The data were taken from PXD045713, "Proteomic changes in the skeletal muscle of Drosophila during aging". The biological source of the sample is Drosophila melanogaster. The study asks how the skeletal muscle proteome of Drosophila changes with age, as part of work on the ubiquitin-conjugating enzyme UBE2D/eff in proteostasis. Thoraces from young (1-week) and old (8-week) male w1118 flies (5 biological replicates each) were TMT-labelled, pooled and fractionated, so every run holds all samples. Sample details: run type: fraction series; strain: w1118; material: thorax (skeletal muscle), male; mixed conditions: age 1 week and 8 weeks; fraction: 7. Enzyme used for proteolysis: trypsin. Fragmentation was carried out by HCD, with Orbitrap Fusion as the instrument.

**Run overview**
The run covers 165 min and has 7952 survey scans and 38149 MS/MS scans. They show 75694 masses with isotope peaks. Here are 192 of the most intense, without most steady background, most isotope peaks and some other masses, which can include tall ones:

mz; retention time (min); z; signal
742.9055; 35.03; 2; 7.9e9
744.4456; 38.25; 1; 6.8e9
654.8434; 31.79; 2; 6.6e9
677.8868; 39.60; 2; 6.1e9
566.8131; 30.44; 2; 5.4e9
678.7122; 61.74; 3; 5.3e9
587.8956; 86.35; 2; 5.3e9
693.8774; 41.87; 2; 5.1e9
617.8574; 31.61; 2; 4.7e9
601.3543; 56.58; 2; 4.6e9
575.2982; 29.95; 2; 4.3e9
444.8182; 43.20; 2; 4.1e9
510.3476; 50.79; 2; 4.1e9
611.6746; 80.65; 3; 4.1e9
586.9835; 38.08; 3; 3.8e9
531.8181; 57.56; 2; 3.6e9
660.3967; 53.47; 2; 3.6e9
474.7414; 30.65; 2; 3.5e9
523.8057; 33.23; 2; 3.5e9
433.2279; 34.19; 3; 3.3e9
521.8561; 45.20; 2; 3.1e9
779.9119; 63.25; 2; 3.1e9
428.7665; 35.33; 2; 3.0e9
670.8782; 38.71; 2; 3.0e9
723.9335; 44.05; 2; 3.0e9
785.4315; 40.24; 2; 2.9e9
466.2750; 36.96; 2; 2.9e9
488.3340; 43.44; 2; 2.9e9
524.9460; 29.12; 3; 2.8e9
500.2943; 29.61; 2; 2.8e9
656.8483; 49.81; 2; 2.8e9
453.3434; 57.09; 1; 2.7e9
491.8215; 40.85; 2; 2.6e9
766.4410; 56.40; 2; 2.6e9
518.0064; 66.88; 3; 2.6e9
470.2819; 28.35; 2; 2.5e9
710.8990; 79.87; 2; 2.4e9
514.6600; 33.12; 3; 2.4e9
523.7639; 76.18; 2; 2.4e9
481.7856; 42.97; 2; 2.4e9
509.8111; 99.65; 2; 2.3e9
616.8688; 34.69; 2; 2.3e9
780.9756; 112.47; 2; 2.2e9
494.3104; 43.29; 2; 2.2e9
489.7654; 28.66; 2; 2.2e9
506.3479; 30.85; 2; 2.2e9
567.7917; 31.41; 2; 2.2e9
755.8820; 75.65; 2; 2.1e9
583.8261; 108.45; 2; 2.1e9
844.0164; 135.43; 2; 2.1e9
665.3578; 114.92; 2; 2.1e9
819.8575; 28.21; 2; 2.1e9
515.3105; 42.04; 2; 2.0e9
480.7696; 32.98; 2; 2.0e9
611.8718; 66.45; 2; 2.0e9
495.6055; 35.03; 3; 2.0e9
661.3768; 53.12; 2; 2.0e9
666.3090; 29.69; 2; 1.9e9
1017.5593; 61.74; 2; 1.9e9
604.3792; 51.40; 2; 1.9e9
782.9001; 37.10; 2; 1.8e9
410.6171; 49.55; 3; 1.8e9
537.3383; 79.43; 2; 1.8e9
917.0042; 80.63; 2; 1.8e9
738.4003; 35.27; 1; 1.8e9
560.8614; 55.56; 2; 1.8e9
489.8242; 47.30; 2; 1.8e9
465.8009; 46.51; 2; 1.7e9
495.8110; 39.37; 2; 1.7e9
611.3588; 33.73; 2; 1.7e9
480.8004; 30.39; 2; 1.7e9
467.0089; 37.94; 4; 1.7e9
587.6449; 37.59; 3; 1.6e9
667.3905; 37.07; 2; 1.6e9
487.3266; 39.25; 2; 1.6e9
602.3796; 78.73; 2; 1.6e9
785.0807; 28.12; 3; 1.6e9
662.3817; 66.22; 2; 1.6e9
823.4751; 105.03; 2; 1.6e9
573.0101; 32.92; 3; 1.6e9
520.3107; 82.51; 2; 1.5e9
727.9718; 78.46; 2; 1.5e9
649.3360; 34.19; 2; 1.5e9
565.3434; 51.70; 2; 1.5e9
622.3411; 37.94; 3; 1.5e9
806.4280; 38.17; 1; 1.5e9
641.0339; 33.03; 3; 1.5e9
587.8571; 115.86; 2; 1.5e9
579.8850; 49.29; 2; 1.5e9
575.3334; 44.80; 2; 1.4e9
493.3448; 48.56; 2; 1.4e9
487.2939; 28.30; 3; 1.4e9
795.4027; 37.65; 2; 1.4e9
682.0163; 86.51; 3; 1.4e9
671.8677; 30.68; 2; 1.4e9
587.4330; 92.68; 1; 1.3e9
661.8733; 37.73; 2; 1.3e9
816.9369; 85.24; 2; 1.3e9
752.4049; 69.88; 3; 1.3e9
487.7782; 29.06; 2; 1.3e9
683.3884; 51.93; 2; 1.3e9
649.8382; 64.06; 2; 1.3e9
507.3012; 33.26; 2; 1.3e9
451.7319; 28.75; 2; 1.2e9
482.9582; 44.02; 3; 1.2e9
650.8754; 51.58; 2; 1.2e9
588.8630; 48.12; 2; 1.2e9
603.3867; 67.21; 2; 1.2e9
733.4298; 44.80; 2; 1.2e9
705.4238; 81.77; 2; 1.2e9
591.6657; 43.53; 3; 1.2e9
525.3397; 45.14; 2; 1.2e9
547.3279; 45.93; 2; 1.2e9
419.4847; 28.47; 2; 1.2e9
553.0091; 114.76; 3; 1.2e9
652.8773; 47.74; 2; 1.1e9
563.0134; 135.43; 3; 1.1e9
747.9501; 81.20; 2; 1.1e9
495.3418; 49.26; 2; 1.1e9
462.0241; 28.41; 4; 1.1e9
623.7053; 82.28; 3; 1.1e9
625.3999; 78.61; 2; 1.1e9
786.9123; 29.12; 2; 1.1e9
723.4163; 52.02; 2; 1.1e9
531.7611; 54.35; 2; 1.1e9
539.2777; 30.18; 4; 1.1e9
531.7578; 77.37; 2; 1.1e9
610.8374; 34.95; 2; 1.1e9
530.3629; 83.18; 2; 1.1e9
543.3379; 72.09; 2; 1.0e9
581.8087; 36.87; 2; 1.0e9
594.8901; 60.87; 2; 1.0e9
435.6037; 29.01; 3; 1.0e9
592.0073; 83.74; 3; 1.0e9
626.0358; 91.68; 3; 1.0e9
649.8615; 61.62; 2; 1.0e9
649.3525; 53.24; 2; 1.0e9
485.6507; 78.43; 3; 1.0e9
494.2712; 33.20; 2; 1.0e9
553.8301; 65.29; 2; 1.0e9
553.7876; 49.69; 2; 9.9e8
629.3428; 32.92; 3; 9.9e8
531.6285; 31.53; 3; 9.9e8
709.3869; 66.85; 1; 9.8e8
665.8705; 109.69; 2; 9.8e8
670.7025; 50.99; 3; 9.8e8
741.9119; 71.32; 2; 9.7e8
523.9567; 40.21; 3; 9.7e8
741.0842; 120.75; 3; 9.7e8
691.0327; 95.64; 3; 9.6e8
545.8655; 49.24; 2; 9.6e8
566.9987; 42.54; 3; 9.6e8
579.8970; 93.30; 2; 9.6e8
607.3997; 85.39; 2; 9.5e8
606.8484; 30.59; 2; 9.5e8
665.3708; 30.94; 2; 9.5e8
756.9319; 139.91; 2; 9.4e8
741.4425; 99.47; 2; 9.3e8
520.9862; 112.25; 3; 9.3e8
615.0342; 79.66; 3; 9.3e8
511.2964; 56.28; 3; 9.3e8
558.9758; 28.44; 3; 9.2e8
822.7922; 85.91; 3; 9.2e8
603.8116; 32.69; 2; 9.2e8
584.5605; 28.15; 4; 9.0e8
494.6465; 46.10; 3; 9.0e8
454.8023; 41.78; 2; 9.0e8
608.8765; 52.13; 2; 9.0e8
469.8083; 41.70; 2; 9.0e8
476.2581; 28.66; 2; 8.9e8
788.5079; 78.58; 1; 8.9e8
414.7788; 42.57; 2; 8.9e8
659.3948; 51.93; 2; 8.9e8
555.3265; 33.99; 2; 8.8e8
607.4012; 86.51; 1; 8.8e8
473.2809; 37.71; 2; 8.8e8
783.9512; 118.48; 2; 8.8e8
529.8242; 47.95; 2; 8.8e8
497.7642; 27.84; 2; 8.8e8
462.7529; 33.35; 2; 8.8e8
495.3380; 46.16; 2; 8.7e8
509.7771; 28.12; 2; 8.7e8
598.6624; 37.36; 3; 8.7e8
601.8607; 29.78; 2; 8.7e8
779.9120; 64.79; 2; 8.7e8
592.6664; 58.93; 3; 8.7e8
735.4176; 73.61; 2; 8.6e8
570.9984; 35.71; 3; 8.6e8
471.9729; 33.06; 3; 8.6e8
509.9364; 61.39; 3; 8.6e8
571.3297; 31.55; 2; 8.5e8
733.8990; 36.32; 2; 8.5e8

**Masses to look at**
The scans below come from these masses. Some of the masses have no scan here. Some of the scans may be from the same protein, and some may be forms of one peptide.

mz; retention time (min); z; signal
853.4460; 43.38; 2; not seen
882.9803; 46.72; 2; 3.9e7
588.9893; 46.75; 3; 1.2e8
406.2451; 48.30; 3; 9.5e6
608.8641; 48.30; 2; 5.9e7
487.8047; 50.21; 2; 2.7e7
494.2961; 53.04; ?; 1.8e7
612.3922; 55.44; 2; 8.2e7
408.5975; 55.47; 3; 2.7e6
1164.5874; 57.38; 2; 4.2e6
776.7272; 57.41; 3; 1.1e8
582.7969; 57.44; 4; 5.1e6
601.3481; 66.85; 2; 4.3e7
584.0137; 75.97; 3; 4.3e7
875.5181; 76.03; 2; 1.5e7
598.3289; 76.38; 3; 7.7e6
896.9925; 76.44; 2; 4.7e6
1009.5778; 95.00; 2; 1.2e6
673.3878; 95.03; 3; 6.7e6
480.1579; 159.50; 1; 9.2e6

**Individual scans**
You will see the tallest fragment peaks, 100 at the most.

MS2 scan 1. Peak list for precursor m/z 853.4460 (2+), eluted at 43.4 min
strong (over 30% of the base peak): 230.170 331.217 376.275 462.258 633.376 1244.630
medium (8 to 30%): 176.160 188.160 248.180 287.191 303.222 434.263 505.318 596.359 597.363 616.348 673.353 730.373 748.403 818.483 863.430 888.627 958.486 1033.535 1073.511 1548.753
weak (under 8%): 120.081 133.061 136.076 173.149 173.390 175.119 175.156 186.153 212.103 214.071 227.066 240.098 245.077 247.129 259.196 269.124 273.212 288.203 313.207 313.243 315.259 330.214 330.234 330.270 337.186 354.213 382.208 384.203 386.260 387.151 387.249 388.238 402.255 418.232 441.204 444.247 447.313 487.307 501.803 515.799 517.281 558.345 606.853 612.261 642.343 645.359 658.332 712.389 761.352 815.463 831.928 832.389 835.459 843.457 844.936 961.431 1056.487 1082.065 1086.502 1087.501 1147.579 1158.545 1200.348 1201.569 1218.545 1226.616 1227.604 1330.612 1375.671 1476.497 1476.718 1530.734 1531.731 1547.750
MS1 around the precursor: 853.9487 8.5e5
Peak identities:
int(PN): 212.103
tag ion: 230.170
int(PNG): 269.124
a1: 303.222
b1: 331.217
y1: 376.275
int(PNGL): 382.208
a2: 434.263
b2-H2O: 444.247
b2: 462.258
y2-H2O: 487.307
y2: 505.318
int(PNGLDD): 612.261
y3-NH3: 616.348
y3: 633.376
a4: 645.359
b4: 673.353
b5: 730.373
y4: 748.403
a6: 815.463
b6: 843.457
precursor-NH3^2: 844.936
y5: 863.430
b7: 958.486
y7: 1033.535
b8-NH3: 1056.487
b8: 1073.511
y8: 1147.579
b9: 1201.569
y9-H2O: 1226.616
y9-NH3: 1227.604
y9: 1244.630
b10: 1330.612
y10: 1375.671
Sequence: [TMT6plex]-TMPNGLDDQEK[TMT6plex] [firm, 99%]
From: RE65032p (Q6AWP5)

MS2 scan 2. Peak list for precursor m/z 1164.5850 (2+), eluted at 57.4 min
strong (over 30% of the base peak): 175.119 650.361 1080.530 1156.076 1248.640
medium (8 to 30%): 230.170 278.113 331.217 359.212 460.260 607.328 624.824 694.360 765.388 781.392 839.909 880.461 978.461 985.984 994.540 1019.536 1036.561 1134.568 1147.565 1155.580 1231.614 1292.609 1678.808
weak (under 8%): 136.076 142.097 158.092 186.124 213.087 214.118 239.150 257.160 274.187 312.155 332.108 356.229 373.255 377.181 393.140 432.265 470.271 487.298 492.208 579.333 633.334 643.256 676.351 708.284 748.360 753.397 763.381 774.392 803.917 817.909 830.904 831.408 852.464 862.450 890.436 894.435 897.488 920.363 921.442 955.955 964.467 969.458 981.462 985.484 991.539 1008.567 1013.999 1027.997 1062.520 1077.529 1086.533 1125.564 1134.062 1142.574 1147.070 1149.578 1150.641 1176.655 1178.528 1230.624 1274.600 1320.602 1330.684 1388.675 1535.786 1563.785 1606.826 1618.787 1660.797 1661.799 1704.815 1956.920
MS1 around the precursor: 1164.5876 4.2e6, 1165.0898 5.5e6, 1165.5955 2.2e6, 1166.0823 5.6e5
Peak identities:
Imm-Y: 136.076
y1-NH3: 158.092
y1: 175.119
int(NV-CO): 186.124
int(PD): 213.087
int(NV): 214.118
tag ion: 230.170
y2-NH3: 257.160
y2: 274.187
int(YN): 278.113
int(PDV): 312.155
a1: 331.217
int(SED): 332.108
y3-NH3: 356.229
b1: 359.212
y3: 373.255
int(YNV): 377.181
int(DYN): 393.140
a2: 432.265
b2: 460.260
y4-NH3: 470.271
y4: 487.298
int(DYNV): 492.208
a3: 579.333
b3: 607.328
b9^2: 624.824
y5-NH3: 633.334
int(PDVSED): 643.256
y5: 650.361
b4-H2O: 676.351
b4: 694.360
y6-NH3: 748.360
a5: 753.397
b5-H2O: 763.381
y6: 765.388
y13^2: 774.392
b5: 781.392
y14^2: 817.909
b13-H2O^2: 830.904
b13-H2O^2 isotope: 831.408
b13^2: 839.909
a6: 852.464
b6-H2O: 862.450
b6: 880.461
y7: 894.435
b14^2: 921.442
b15-H2O^2: 969.458
b15^2: 978.461
y8: 981.462
y17^2: 985.484
y17^2 isotope: 985.984
a7: 1008.567
b7-NH3: 1019.536
b16^2: 1027.997
b7: 1036.561
y9-H2O: 1062.520
b17^2: 1077.529
y9: 1080.530
precursor-H2O^2: 1155.580
precursor-NH3^2: 1156.076
y10-NH3: 1178.528
b9-H2O: 1230.624
b9-NH3: 1231.614
b9: 1248.640
y11-H2O: 1274.600
y11: 1292.609
b10-NH3: 1330.684
a12: 1535.786
b12: 1563.785
b13-H2O: 1660.797
b13-H2O isotope: 1661.799
b13: 1678.808
y15-NH3: 1704.815
Sequence: [TMT6plex]-ETFSSVRPDVSEDYNVVR [firm, 99%]
From: LD44814p (CG11980, Q8MQQ5)

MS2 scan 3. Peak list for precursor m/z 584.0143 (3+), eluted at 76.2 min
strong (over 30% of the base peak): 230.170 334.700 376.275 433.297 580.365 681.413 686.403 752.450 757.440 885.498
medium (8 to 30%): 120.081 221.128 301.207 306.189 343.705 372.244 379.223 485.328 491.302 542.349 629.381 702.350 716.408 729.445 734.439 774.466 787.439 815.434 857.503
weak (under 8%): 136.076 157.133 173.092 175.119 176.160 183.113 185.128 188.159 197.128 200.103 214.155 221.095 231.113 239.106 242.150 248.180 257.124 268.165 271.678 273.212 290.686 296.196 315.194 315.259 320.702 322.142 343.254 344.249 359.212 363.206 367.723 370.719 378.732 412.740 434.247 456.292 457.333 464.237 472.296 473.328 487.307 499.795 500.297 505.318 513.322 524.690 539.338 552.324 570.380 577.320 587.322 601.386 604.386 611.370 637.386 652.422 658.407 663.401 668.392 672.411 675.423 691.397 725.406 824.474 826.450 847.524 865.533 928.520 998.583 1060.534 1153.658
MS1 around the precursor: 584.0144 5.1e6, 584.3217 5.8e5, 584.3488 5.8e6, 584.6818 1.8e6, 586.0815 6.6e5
Peak identities:
Imm-F: 120.081
int(AL-CO): 157.133
int(AT): 173.092
int(AL): 185.128
int(AQ): 200.103
int(QI-CO): 214.155
tag ion: 230.170
int(QI): 242.150
int(GAQ): 257.124
a1: 273.212
y3^2: 290.686
b1: 301.207
a2: 344.249
y5-H2O^2: 367.723
b2: 372.244
y1: 376.275
y2: 433.297
a3: 457.333
b3: 485.328
b4: 542.349
y9-H2O^2: 552.324
y3: 580.365
a5: 601.386
b5-H2O: 611.370
b5: 629.381
a6: 658.407
y4-H2O: 663.401
b6-H2O: 668.392
y4: 681.413
b6: 686.403
y13-H2O^2: 716.408
a7: 729.445
y5-H2O: 734.439
y5: 752.450
b7: 757.440
y6-H2O: 847.524
a8: 857.503
y6: 865.533
b8: 885.498
b9: 998.583
Sequence: [TMT6plex]-AALGSGAQIATFGK[TMT6plex] [firm, 99%]
From: RE38146p (Dmel\CG8323, Q7JZE8)

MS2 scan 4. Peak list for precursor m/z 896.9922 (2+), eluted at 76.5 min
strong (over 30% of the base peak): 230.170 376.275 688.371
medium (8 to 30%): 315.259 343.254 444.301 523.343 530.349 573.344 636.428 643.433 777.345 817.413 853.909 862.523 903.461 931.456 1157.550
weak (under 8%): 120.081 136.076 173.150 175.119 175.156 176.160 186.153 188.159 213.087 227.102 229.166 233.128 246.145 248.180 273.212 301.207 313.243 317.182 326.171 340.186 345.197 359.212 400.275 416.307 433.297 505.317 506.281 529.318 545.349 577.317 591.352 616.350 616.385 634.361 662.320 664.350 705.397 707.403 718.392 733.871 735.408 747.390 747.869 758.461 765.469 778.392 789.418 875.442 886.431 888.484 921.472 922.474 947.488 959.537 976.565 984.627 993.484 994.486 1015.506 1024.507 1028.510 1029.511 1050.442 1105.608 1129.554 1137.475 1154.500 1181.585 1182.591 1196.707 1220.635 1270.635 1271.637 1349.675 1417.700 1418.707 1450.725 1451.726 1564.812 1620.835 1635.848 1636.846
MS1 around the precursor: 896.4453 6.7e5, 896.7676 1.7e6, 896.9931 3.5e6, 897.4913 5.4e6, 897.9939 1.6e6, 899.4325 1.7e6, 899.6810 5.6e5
Peak identities:
Imm-F: 120.081
int(PE): 227.102
tag ion: 230.170
a1: 315.259
int(PEL): 340.186
b1: 343.254
y1: 376.275
a2: 416.307
b2: 444.301
y2: 523.343
a3: 545.349
b3: 573.344
y3: 636.428
b4: 688.371
y4: 765.469
a5: 789.418
b5: 817.413
y5: 862.523
precursor-NH3^2: 888.484
a6: 903.461
b6: 931.456
y6-NH3: 959.537
y6: 976.565
b7: 1028.510
b7 isotope: 1029.511
y7: 1105.608
a8: 1129.554
b8: 1157.550
y8: 1220.635
b9: 1270.635
b9 isotope: 1271.637
y9: 1349.675
b10: 1417.700
b10 isotope: 1418.707
y10: 1450.725
y10 isotope: 1451.726
Sequence: [TMT6plex]-LTEDENPELFK[TMT6plex] [firm, 99%]
From: Complex I assembly factor TIMMDC1, mitochondrial (Timmdc1, P81928)
Probable second peptide in the scan: [TMT6plex]-DTSEDGSESK[TMT6plex]PDLIDLPGK[TMT6plex]/3 at m/z 897.49, with y2 433.297, y3 530.349, y4 643.433, b4 662.320, y5 758.461, b5 777.345, y7 984.627, b8 1050.442, b9 1137.475, y9 1196.707

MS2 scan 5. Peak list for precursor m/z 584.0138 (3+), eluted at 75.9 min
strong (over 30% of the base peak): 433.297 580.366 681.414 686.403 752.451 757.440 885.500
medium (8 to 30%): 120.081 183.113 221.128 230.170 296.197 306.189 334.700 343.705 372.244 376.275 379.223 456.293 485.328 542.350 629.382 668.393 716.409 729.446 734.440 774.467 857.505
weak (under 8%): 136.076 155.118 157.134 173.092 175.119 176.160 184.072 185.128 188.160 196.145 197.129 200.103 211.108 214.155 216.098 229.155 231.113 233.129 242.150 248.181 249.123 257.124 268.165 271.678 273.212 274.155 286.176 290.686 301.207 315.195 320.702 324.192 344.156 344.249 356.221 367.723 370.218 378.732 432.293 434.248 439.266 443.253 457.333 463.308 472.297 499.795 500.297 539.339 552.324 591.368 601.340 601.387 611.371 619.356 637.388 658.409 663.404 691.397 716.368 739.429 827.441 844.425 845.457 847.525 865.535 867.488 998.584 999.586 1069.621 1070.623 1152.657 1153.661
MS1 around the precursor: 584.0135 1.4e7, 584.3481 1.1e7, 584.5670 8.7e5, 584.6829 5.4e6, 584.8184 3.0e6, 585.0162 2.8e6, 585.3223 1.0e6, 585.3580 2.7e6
Same precursor as scan 3 and at about the same time. Recurring here: that scan's b9, y1, y2, y3, y3^2, y4, y5 and y6.
Peak identities:
Imm-F: 120.081
int(AL-CO): 157.134
int(AT): 173.092
int(AL): 185.128
int(AQ): 200.103
int(QI-CO): 214.155
int(SGA): 216.098
int(TF-CO): 221.128
tag ion: 230.170
int(TF-H2O): 231.113
int(QI): 242.150
int(TF): 249.123
int(GAQ): 257.124
int(IAT-H2O): 268.165
a1: 273.212
int(IAT): 286.176
y3^2: 290.686
b1: 301.207
int(SGAQ): 344.156
a2: 344.249
y5-H2O^2: 367.723
b2: 372.244
y1: 376.275
y2: 433.297
a3: 457.333
b3: 485.328
b4: 542.350
y9-H2O^2: 552.324
y3: 580.366
a5: 601.387
b5-H2O: 611.371
b5: 629.382
a6: 658.409
y4-H2O: 663.404
b6-H2O: 668.393
y4: 681.414
b6: 686.403
y13-H2O^2: 716.409
a7: 729.446
y5-H2O: 734.440
b7-H2O: 739.429
y5: 752.451
b7: 757.440
y6-H2O: 847.525
a8: 857.505
y6: 865.535
b8-H2O: 867.488
b8: 885.500
b9: 998.584
b9 isotope: 999.586
b10: 1069.621
b10 isotope: 1070.623
b11-H2O: 1152.657
Sequence: [TMT6plex]-AALGSGAQIATFGK[TMT6plex] [firm, 99%]
From: RE38146p (Dmel\CG8323, Q7JZE8)

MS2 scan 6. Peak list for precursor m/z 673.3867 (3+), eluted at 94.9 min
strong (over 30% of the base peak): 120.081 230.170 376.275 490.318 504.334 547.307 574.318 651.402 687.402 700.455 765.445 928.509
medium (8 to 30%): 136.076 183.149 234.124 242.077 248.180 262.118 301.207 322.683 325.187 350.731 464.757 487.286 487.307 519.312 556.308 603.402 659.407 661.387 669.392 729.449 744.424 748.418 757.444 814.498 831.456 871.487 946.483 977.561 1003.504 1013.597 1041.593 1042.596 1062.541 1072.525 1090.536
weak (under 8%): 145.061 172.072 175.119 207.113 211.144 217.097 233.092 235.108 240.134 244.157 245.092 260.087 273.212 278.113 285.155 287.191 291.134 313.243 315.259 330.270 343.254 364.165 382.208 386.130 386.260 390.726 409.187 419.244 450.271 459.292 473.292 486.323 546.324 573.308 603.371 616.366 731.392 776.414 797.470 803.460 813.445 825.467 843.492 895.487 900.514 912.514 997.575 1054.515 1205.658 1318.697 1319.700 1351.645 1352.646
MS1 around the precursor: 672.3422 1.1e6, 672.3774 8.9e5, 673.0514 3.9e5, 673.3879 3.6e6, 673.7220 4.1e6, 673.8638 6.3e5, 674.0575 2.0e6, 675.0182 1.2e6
Peak identities:
Imm-Y: 136.076
tag ion: 230.170
int(LNG): 285.155
b1: 287.191
int(PLN): 325.187
y4^2: 350.731
y1: 376.275
int(PLNG): 382.208
y2-NH3: 473.292
y2: 490.318
a3: 519.312
b3: 547.307
y3: 603.402
y4: 700.455
a5: 729.449
b5: 757.444
y5-NH3: 797.470
y5: 814.498
a6: 843.492
b6: 871.487
a7: 900.514
b7: 928.509
y6: 977.561
a8: 1013.597
b8: 1041.593
b8 isotope: 1042.596
b10: 1318.697
b10 isotope: 1319.700
Sequence: [TMT6plex]-GPYPLNGIYNPINK[TMT6plex] [firm, 99%]
From: 6-pyruvoyl tetrahydrobiopterin synthase (pr, P48611)

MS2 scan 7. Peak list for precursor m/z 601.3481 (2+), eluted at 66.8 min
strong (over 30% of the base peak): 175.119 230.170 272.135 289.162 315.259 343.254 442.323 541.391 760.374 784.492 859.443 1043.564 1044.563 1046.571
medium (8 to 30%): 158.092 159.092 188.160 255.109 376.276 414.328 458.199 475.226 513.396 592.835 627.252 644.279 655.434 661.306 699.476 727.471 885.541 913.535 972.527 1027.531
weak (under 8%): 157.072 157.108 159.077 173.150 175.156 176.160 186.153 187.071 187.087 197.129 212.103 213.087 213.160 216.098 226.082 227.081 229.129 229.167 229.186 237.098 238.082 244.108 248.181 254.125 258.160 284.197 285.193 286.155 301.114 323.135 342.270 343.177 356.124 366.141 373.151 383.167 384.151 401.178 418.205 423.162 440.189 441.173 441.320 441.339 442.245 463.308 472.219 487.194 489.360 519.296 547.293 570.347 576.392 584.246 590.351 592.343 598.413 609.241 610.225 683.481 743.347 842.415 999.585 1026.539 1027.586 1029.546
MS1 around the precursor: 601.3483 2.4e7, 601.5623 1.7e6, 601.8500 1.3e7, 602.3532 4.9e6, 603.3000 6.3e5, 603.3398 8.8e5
Peak identities:
y1-H2O: 157.108
y1-NH3: 158.092
int(GE-CO): 159.077
Imm-W: 159.092
y1: 175.119
int(GE): 187.071
tag ion: 230.170
int(WG): 244.108
int(VW-CO): 258.160
y2-NH3: 272.135
int(VW): 286.155
y2: 289.162
int(GEN): 301.114
a1: 315.259
int(VWG): 343.177
b1: 343.254
int(WGE): 373.151
y3-NH3: 401.178
a2: 414.328
y3: 418.205
int(VVWG): 442.245
b2: 442.323
y4-NH3: 458.199
int(VWGE): 472.219
y4: 475.226
int(WGEN): 487.194
a3: 513.396
b3: 541.391
precursor-H2O^2: 592.343
precursor-NH3^2: 592.835
y5-NH3: 644.279
y5: 661.306
a4: 699.476
b4: 727.471
y6-NH3: 743.347
y6: 760.374
b5: 784.492
y7-NH3: 842.415
y7: 859.443
a6: 885.541
b6: 913.535
a7: 999.585
b7: 1027.586
Sequence: [TMT6plex]-LVVWGENR [firm, 99%]
From: GM14617p (Mccc1, Q9V9T5)

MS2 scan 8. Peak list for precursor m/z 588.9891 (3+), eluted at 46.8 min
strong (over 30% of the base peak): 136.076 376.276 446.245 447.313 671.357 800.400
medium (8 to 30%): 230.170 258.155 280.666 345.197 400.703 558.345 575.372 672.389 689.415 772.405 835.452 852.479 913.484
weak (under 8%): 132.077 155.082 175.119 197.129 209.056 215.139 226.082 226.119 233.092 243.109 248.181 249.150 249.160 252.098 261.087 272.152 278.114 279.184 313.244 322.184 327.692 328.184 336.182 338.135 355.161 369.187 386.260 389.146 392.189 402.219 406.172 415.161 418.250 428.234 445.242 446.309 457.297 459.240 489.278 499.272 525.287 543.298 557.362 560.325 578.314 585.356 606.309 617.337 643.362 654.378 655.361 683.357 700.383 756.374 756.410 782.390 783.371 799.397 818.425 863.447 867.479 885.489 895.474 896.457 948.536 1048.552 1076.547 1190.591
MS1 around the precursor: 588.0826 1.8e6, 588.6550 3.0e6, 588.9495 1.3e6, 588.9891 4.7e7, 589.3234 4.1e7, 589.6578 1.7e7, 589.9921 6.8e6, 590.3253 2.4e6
Peak identities:
Imm-Y: 136.076
int(PQ): 226.119
tag ion: 230.170
int(NQ): 243.109
int(YN): 278.114
b1: 345.197
int(PQE): 355.161
y1: 376.276
int(YNQ): 406.172
a2: 418.250
b2-H2O: 428.234
b2: 446.245
y2: 447.313
b3-H2O: 525.287
b3: 543.298
y3-H2O: 557.362
y3-NH3: 558.345
y3: 575.372
a4: 643.362
b4: 671.357
y4-NH3: 672.389
y4: 689.415
a5: 772.405
b5-H2O: 782.390
b5-NH3: 783.371
b5: 800.400
y5-NH3: 835.452
y5: 852.479
a6: 885.489
b6-H2O: 895.474
b6-NH3: 896.457
b6: 913.484
y6-NH3: 948.536
a7: 1048.552
b7: 1076.547
b8: 1190.591
Sequence: [TMT6plex]-DTPQEIYNQAK[TMT6plex] [firm, 99%]
From: Lipid storage droplets surface-binding protein 2 (Lsd-2, Q9VXY7)

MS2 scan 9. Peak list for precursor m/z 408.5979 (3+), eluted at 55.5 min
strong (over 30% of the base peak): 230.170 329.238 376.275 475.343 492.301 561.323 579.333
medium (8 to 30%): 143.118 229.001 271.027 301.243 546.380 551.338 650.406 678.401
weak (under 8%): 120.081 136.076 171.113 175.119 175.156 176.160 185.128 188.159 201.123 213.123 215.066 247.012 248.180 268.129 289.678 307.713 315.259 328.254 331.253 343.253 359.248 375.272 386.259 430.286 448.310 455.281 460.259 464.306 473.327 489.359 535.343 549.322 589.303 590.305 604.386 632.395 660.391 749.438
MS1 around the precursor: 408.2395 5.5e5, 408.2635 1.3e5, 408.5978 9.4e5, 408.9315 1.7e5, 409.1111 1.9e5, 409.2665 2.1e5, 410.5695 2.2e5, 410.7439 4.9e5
Peak identities:
Imm-Y: 136.076
int(VA-CO): 143.118
int(VA): 171.113
tag ion: 230.170
a1: 301.243
b1: 329.238
y1-NH3: 359.248
y1: 376.275
a2: 464.306
y2: 475.343
b2: 492.301
y3: 546.380
a3: 551.338
b3-H2O: 561.323
b3: 579.333
a4: 650.406
b4-H2O: 660.391
b4: 678.401
b5: 749.438
Sequence: [TMT6plex]-VYSVAVK[TMT6plex] [firm, 99%]
From: GM14617p (Mccc1, Q9V9T5)

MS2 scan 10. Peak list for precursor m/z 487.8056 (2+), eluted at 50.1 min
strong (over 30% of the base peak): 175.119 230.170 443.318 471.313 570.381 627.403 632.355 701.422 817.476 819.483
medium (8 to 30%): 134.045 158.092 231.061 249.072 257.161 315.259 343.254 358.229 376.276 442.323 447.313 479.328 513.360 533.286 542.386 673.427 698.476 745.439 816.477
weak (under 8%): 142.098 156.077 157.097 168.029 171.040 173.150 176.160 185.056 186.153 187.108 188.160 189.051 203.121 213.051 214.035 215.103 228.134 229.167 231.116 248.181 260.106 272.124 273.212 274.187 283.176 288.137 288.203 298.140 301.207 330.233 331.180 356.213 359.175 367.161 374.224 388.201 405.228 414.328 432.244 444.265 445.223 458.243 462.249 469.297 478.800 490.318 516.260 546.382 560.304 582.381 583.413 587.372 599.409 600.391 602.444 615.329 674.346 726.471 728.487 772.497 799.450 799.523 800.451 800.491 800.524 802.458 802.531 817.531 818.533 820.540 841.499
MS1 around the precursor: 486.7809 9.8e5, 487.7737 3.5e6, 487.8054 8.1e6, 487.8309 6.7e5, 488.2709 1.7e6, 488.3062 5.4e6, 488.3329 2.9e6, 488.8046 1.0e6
Peak identities:
y1-NH3: 158.092
y1: 175.119
int(VAG): 228.134
tag ion: 230.170
y2-NH3: 257.161
int(AGM): 260.106
y2: 274.187
int(GMV): 288.137
a1: 315.259
b1: 343.254
int(VAGM): 359.175
y3-NH3: 388.201
y3: 405.228
a2: 414.328
b2: 442.323
y4-NH3: 445.223
y4: 462.249
precursor-H2O^2: 478.800
b3: 513.360
y5-NH3: 516.260
y5: 533.286
a4: 542.386
b4: 570.381
y6-NH3: 615.329
y6: 632.355
a5: 673.427
b5: 701.422
a6: 772.497
b6: 800.491
Sequence: [TMT6plex]-IVAGMVR [firm, 99%]
From: Short-chain dehydrogenase/reductase 3 (Dmel\CG13833, Q9VCS2)

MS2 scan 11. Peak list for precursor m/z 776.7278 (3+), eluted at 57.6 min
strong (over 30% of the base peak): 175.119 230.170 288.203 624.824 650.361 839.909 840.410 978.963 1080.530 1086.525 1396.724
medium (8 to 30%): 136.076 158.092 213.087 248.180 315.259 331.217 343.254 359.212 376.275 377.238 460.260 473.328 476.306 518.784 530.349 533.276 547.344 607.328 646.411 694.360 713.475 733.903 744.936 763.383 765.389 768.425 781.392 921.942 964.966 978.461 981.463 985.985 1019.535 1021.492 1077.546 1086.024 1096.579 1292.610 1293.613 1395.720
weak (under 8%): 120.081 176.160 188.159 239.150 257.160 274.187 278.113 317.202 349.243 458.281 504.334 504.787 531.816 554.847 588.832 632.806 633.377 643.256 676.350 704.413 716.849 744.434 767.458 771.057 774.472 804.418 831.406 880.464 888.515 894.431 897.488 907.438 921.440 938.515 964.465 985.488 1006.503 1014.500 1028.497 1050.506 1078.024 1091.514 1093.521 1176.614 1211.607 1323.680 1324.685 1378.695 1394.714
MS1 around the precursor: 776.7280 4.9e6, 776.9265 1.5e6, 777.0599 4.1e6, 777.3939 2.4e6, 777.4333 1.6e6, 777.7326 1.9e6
Same neutral mass as scan 2, in a different charge state and at about the same time. Shared peaks include that scan's y2, y5, y6, y7, y8, y9, y11 and y17^2.
Peak identities:
Imm-F: 120.081
Imm-Y: 136.076
y1-NH3: 158.092
y1: 175.119
tag ion: 230.170
y2-NH3: 257.160
y2: 274.187
a1: 331.217
b1: 359.212
b2: 460.260
b7^2: 518.784
b3: 607.328
b9^2: 624.824
int(PDVSED): 643.256
y5: 650.361
b4-H2O: 676.350
b4: 694.360
b5-H2O: 763.383
y6: 765.389
precursor-NH3^3: 771.057
b5: 781.392
b13^2: 839.909
b13^2 isotope: 840.410
b6: 880.464
y7: 894.431
b14^2: 921.440
b14^2 isotope: 921.942
b15^2: 978.461
y8: 981.463
y17^2: 985.488
y17^2 isotope: 985.985
b7-NH3: 1019.535
y9: 1080.530
y11: 1292.610
y11 isotope: 1293.613
Sequence: [TMT6plex]-ETFSSVRPDVSEDYNVVR [firm, 99%]
From: LD44814p (CG11980, Q8MQQ5)

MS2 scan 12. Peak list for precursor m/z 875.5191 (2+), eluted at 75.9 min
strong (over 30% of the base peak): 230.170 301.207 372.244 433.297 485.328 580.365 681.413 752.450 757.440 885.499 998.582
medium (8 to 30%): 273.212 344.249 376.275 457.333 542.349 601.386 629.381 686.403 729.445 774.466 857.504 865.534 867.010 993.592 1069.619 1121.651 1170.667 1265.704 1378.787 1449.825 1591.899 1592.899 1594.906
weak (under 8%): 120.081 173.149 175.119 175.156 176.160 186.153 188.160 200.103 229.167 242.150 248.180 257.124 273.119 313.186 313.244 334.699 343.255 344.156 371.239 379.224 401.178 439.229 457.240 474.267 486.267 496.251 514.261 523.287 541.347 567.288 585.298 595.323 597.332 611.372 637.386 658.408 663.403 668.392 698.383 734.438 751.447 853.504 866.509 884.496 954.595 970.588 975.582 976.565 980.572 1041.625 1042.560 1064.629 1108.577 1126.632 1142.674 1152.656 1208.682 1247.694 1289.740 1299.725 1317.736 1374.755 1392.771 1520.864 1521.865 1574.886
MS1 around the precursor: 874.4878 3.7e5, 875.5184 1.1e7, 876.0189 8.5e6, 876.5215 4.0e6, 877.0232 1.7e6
Same neutral mass as scan 3, at another charge and at about the same time. Shared peaks include scan 3's b8, b9, y1, y2, y3, y4, y5 and y6.
Peak identities:
Imm-F: 120.081
int(AQ): 200.103
tag ion: 230.170
int(QI): 242.150
int(GAQ): 257.124
int(GSGA): 273.119
a1: 273.212
b1: 301.207
int(AQI): 313.186
int(SGAQ): 344.156
a2: 344.249
b2: 372.244
y1: 376.275
y2: 433.297
a3: 457.333
b3: 485.328
b4: 542.349
y3: 580.365
a5: 601.386
b5-H2O: 611.372
b5: 629.381
a6: 658.408
y4-H2O: 663.403
b6-H2O: 668.392
y4: 681.413
b6: 686.403
a7: 729.445
y5-H2O: 734.438
y5: 752.450
b7: 757.440
a8: 857.504
y6: 865.534
precursor-H2O^2: 866.509
precursor-NH3^2: 867.010
b8: 885.499
a9: 970.588
y7-H2O: 975.582
y7-NH3: 976.565
b9-H2O: 980.572
y7: 993.592
b9: 998.582
a10: 1041.625
y8: 1064.629
b10: 1069.619
y9: 1121.651
a11: 1142.674
b11-H2O: 1152.656
b11: 1170.667
y10: 1208.682
y11-H2O: 1247.694
y11: 1265.704
a12: 1289.740
b12-H2O: 1299.725
b12: 1317.736
b13: 1374.755
y12: 1378.787
y13: 1449.825
Sequence: [TMT6plex]-AALGSGAQIATFGK[TMT6plex] [firm, 99%]
From: RE38146p (Dmel\CG8323, Q7JZE8)

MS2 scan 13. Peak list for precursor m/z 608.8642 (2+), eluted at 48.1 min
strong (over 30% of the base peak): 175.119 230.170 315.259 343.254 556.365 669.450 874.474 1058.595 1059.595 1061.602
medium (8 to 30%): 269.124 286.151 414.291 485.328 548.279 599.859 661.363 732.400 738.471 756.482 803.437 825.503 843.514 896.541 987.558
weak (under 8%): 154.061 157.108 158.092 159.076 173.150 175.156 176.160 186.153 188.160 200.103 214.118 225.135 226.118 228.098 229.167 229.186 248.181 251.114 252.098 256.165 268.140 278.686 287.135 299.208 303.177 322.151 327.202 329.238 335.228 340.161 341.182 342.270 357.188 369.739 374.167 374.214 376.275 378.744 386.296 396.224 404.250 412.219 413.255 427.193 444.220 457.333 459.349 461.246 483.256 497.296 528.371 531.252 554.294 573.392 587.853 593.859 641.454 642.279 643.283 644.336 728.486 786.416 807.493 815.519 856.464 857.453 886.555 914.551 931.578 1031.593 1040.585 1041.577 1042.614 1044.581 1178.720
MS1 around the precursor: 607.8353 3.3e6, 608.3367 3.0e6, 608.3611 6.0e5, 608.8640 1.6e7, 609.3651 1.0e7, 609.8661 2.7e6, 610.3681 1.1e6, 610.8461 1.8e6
Peak identities:
y1-H2O: 157.108
y1-NH3: 158.092
int(SA): 159.076
y1: 175.119
int(AQ): 200.103
int(AAA): 214.118
tag ion: 230.170
int(AAL): 256.165
int(SAQ-H2O): 269.124
y2-NH3: 286.151
int(SAQ): 287.135
y2: 303.177
a1: 315.259
int(AAAL): 327.202
b1: 343.254
y3-NH3: 357.188
int(SSAQ): 374.167
y3: 374.214
a2: 386.296
b2: 414.291
y4-NH3: 444.220
a3: 457.333
y4: 461.246
b3: 485.328
a4: 528.371
y5-NH3: 531.252
y5: 548.279
b4: 556.365
precursor-H2O^2: 599.859
a5: 641.454
y6-NH3: 644.336
y6: 661.363
b5: 669.450
a6: 728.486
y7: 732.400
b6-H2O: 738.471
b6: 756.482
y8-NH3: 786.416
y8: 803.437
a7: 815.519
b7-H2O: 825.503
b7: 843.514
y9-H2O: 856.464
y9-NH3: 857.453
y9: 874.474
a8: 886.555
b8-H2O: 896.541
b8: 914.551
b9: 1042.614
Sequence: [TMT6plex]-IAAALSSAQR [firm, 99%]
From: Junctophilin (jp, Q966S5)

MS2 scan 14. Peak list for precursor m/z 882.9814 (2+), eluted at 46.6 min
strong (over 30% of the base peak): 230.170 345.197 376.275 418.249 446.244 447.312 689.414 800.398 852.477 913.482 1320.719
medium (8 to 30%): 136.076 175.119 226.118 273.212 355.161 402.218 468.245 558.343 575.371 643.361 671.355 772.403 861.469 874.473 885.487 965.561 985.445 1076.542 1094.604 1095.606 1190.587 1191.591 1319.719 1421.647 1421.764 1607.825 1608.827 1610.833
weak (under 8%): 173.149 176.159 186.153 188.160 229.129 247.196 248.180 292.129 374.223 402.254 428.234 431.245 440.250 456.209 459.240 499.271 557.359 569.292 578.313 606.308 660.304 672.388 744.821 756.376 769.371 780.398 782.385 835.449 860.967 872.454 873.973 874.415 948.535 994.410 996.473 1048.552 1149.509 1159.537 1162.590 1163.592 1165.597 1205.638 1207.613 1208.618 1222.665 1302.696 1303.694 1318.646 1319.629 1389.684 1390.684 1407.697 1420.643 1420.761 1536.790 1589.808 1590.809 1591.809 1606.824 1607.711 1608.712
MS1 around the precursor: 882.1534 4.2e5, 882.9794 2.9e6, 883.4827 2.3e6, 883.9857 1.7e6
Same neutral mass as scan 8, in a different charge state and at about the same time. Recurring here: that scan's b6, b7, b8, y1, y2, y3, y4 and y5.
Peak identities:
Imm-Y: 136.076
int(PQ): 226.118
tag ion: 230.170
b1: 345.197
int(PQE): 355.161
y1: 376.275
a2: 418.249
b2-H2O: 428.234
b2: 446.244
y2: 447.312
int(TPQE): 456.209
int(PQEI): 468.245
y3-H2O: 557.359
y3-NH3: 558.343
y3: 575.371
a4: 643.361
b4: 671.355
y4-NH3: 672.388
y4: 689.414
a5: 772.403
b5-H2O: 782.385
b5: 800.398
y5-NH3: 835.449
y5: 852.477
precursor-H2O^2: 873.973
precursor-NH3^2: 874.473
a6: 885.487
b6: 913.482
y6-NH3: 948.535
y6: 965.561
a7: 1048.552
b7: 1076.542
y7: 1094.604
y7 isotope: 1095.606
a8: 1162.590
a8 isotope: 1163.592
b8: 1190.587
b8 isotope: 1191.591
y8-NH3: 1205.638
y8: 1222.665
y9-NH3: 1302.696
y9-NH3 isotope: 1303.694
b9: 1318.646
y9: 1319.719
y9 isotope: 1320.719
b10: 1389.684
b10 isotope: 1390.684
y10: 1420.761
Sequence: [TMT6plex]-DTPQEIYNQAK[TMT6plex] [firm, 99%]
From: Lipid storage droplets surface-binding protein 2 (Lsd-2, Q9VXY7)

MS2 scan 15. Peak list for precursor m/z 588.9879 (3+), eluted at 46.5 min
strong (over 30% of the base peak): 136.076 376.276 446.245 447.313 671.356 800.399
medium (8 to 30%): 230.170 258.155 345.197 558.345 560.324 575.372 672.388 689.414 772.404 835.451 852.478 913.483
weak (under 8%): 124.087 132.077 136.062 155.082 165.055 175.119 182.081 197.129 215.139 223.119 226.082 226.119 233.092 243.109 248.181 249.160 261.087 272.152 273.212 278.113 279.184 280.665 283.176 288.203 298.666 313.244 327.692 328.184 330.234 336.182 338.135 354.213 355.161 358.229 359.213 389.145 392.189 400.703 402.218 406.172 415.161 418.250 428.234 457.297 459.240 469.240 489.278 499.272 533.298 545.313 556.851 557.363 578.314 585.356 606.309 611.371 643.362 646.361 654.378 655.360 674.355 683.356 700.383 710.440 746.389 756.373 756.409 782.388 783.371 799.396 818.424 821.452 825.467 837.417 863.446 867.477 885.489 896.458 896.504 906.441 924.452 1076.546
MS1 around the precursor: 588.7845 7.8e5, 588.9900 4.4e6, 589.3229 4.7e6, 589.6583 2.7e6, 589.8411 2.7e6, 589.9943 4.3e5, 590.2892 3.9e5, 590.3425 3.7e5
Same precursor as scan 8 and at about the same time. Recurring here: scan 8's b5, b6, b7, y1, y2, y3, y4 and y5.
Peak identities:
Imm-Y: 136.076
int(PQ): 226.119
tag ion: 230.170
int(NQ): 243.109
int(YN): 278.113
b1: 345.197
int(PQE): 355.161
y1: 376.276
int(YNQ): 406.172
a2: 418.250
b2-H2O: 428.234
b2: 446.245
y2: 447.313
y3-H2O: 557.363
y3-NH3: 558.345
y3: 575.372
a4: 643.362
b4: 671.356
y4-NH3: 672.388
y4: 689.414
a5: 772.404
b5-H2O: 782.388
b5-NH3: 783.371
b5: 800.399
y5-NH3: 835.451
y5: 852.478
a6: 885.489
b6-NH3: 896.458
b6: 913.483
b7: 1076.546
Sequence: [TMT6plex]-DTPQEIYNQAK[TMT6plex] [firm, 99%]
From: Lipid storage droplets surface-binding protein 2 (Lsd-2, Q9VXY7)

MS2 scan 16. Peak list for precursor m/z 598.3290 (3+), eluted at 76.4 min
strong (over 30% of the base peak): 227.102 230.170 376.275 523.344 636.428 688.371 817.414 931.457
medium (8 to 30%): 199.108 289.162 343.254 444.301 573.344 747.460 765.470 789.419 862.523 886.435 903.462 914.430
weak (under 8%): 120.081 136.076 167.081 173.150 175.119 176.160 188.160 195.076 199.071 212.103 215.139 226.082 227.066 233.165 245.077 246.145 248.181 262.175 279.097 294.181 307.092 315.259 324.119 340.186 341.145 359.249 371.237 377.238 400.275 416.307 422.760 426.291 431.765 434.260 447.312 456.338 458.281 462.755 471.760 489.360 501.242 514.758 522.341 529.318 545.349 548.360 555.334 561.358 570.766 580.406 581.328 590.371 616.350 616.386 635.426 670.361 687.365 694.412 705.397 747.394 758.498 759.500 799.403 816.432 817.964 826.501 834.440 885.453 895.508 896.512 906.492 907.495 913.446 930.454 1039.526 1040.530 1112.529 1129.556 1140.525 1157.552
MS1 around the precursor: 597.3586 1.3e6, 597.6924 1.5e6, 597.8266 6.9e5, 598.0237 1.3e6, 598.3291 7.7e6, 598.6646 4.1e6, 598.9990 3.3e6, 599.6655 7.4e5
The same neutral mass as scan 4, in a different charge state and at about the same time. Shared peaks include that scan's b5, b6, b8, y1, y2, y3, y4 and y5.
Peak identities:
Imm-F: 120.081
int(PE-CO): 199.108
int(NP): 212.103
int(ED-H2O): 227.066
int(PE): 227.102
tag ion: 230.170
int(ED): 245.077
y2^2: 262.175
a1: 315.259
int(PEL): 340.186
int(ENP): 341.145
b1: 343.254
y1-NH3: 359.249
y1: 376.275
a2: 416.307
y5-H2O^2: 422.760
b2-H2O: 426.291
y5^2: 431.765
b2: 444.301
y2: 523.344
a3: 545.349
b3-H2O: 555.334
b3: 573.344
y3: 636.428
b4-H2O: 670.361
b4: 688.371
y4-H2O: 747.460
y4: 765.470
a5: 789.419
b5-H2O: 799.403
b5: 817.414
y5: 862.523
a6: 903.462
b6-H2O: 913.446
b6-NH3: 914.430
b6: 931.457
a8: 1129.556
b8-NH3: 1140.525
b8: 1157.552
Sequence: [TMT6plex]-LTEDENPELFK[TMT6plex] [firm, 99%]
From: Complex I assembly factor TIMMDC1, mitochondrial (Timmdc1, P81928)

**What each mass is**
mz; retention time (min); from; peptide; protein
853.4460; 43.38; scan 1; [TMT6plex]-TMPNGLDDQEK[TMT6plex]; RE65032p (Q6AWP5)
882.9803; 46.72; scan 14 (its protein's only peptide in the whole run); [TMT6plex]-DTPQEIYNQAK[TMT6plex]; Lsd-2 (rests on one peptide)
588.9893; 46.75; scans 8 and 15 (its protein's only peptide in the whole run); [TMT6plex]-DTPQEIYNQAK[TMT6plex]; Lsd-2 (rests on one peptide)
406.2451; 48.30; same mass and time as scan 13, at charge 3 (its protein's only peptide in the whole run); [TMT6plex]-IAAALSSAQR; Junctophilin (Q966S5) (rests on one peptide)
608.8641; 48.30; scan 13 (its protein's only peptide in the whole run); [TMT6plex]-IAAALSSAQR; Junctophilin (Q966S5) (rests on one peptide)
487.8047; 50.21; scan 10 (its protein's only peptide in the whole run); [TMT6plex]-IVAGMVR; Short-chain dehydrogenase/reductase 3 (Q9VCS2) (rests on one peptide)
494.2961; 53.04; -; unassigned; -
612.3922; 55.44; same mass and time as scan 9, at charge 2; [TMT6plex]-VYSVAVK[TMT6plex]; Mccc1
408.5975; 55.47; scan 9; [TMT6plex]-VYSVAVK[TMT6plex]; Mccc1
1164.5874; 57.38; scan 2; [TMT6plex]-ETFSSVRPDVSEDYNVVR; LD44814p (Q8MQQ5)
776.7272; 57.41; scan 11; [TMT6plex]-ETFSSVRPDVSEDYNVVR; LD44814p (Q8MQQ5)
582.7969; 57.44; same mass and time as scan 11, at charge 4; [TMT6plex]-ETFSSVRPDVSEDYNVVR; LD44814p (Q8MQQ5)
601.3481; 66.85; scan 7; [TMT6plex]-LVVWGENR; Mccc1
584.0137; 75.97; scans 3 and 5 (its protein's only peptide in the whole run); [TMT6plex]-AALGSGAQIATFGK[TMT6plex]; RE38146p (Q7JZE8) (rests on one peptide)
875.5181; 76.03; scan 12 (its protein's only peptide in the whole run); [TMT6plex]-AALGSGAQIATFGK[TMT6plex]; RE38146p (Q7JZE8) (rests on one peptide)
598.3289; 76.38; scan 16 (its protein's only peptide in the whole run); [TMT6plex]-LTEDENPELFK[TMT6plex]; Timmdc1 (rests on one peptide)
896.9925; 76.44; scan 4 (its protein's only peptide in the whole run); [TMT6plex]-LTEDENPELFK[TMT6plex]; Timmdc1 (rests on one peptide)
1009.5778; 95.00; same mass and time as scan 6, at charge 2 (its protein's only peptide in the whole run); [TMT6plex]-GPYPLNGIYNPINK[TMT6plex]; pr (rests on one peptide)
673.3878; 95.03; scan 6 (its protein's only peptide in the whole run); [TMT6plex]-GPYPLNGIYNPINK[TMT6plex]; pr (rests on one peptide)
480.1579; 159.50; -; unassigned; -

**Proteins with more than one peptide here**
- Scans 7 and 9: 2 peptides of GM14617p (Mccc1, Q9V9T5). These scans cover residues 416-423 and 536-542 of its 698 residues.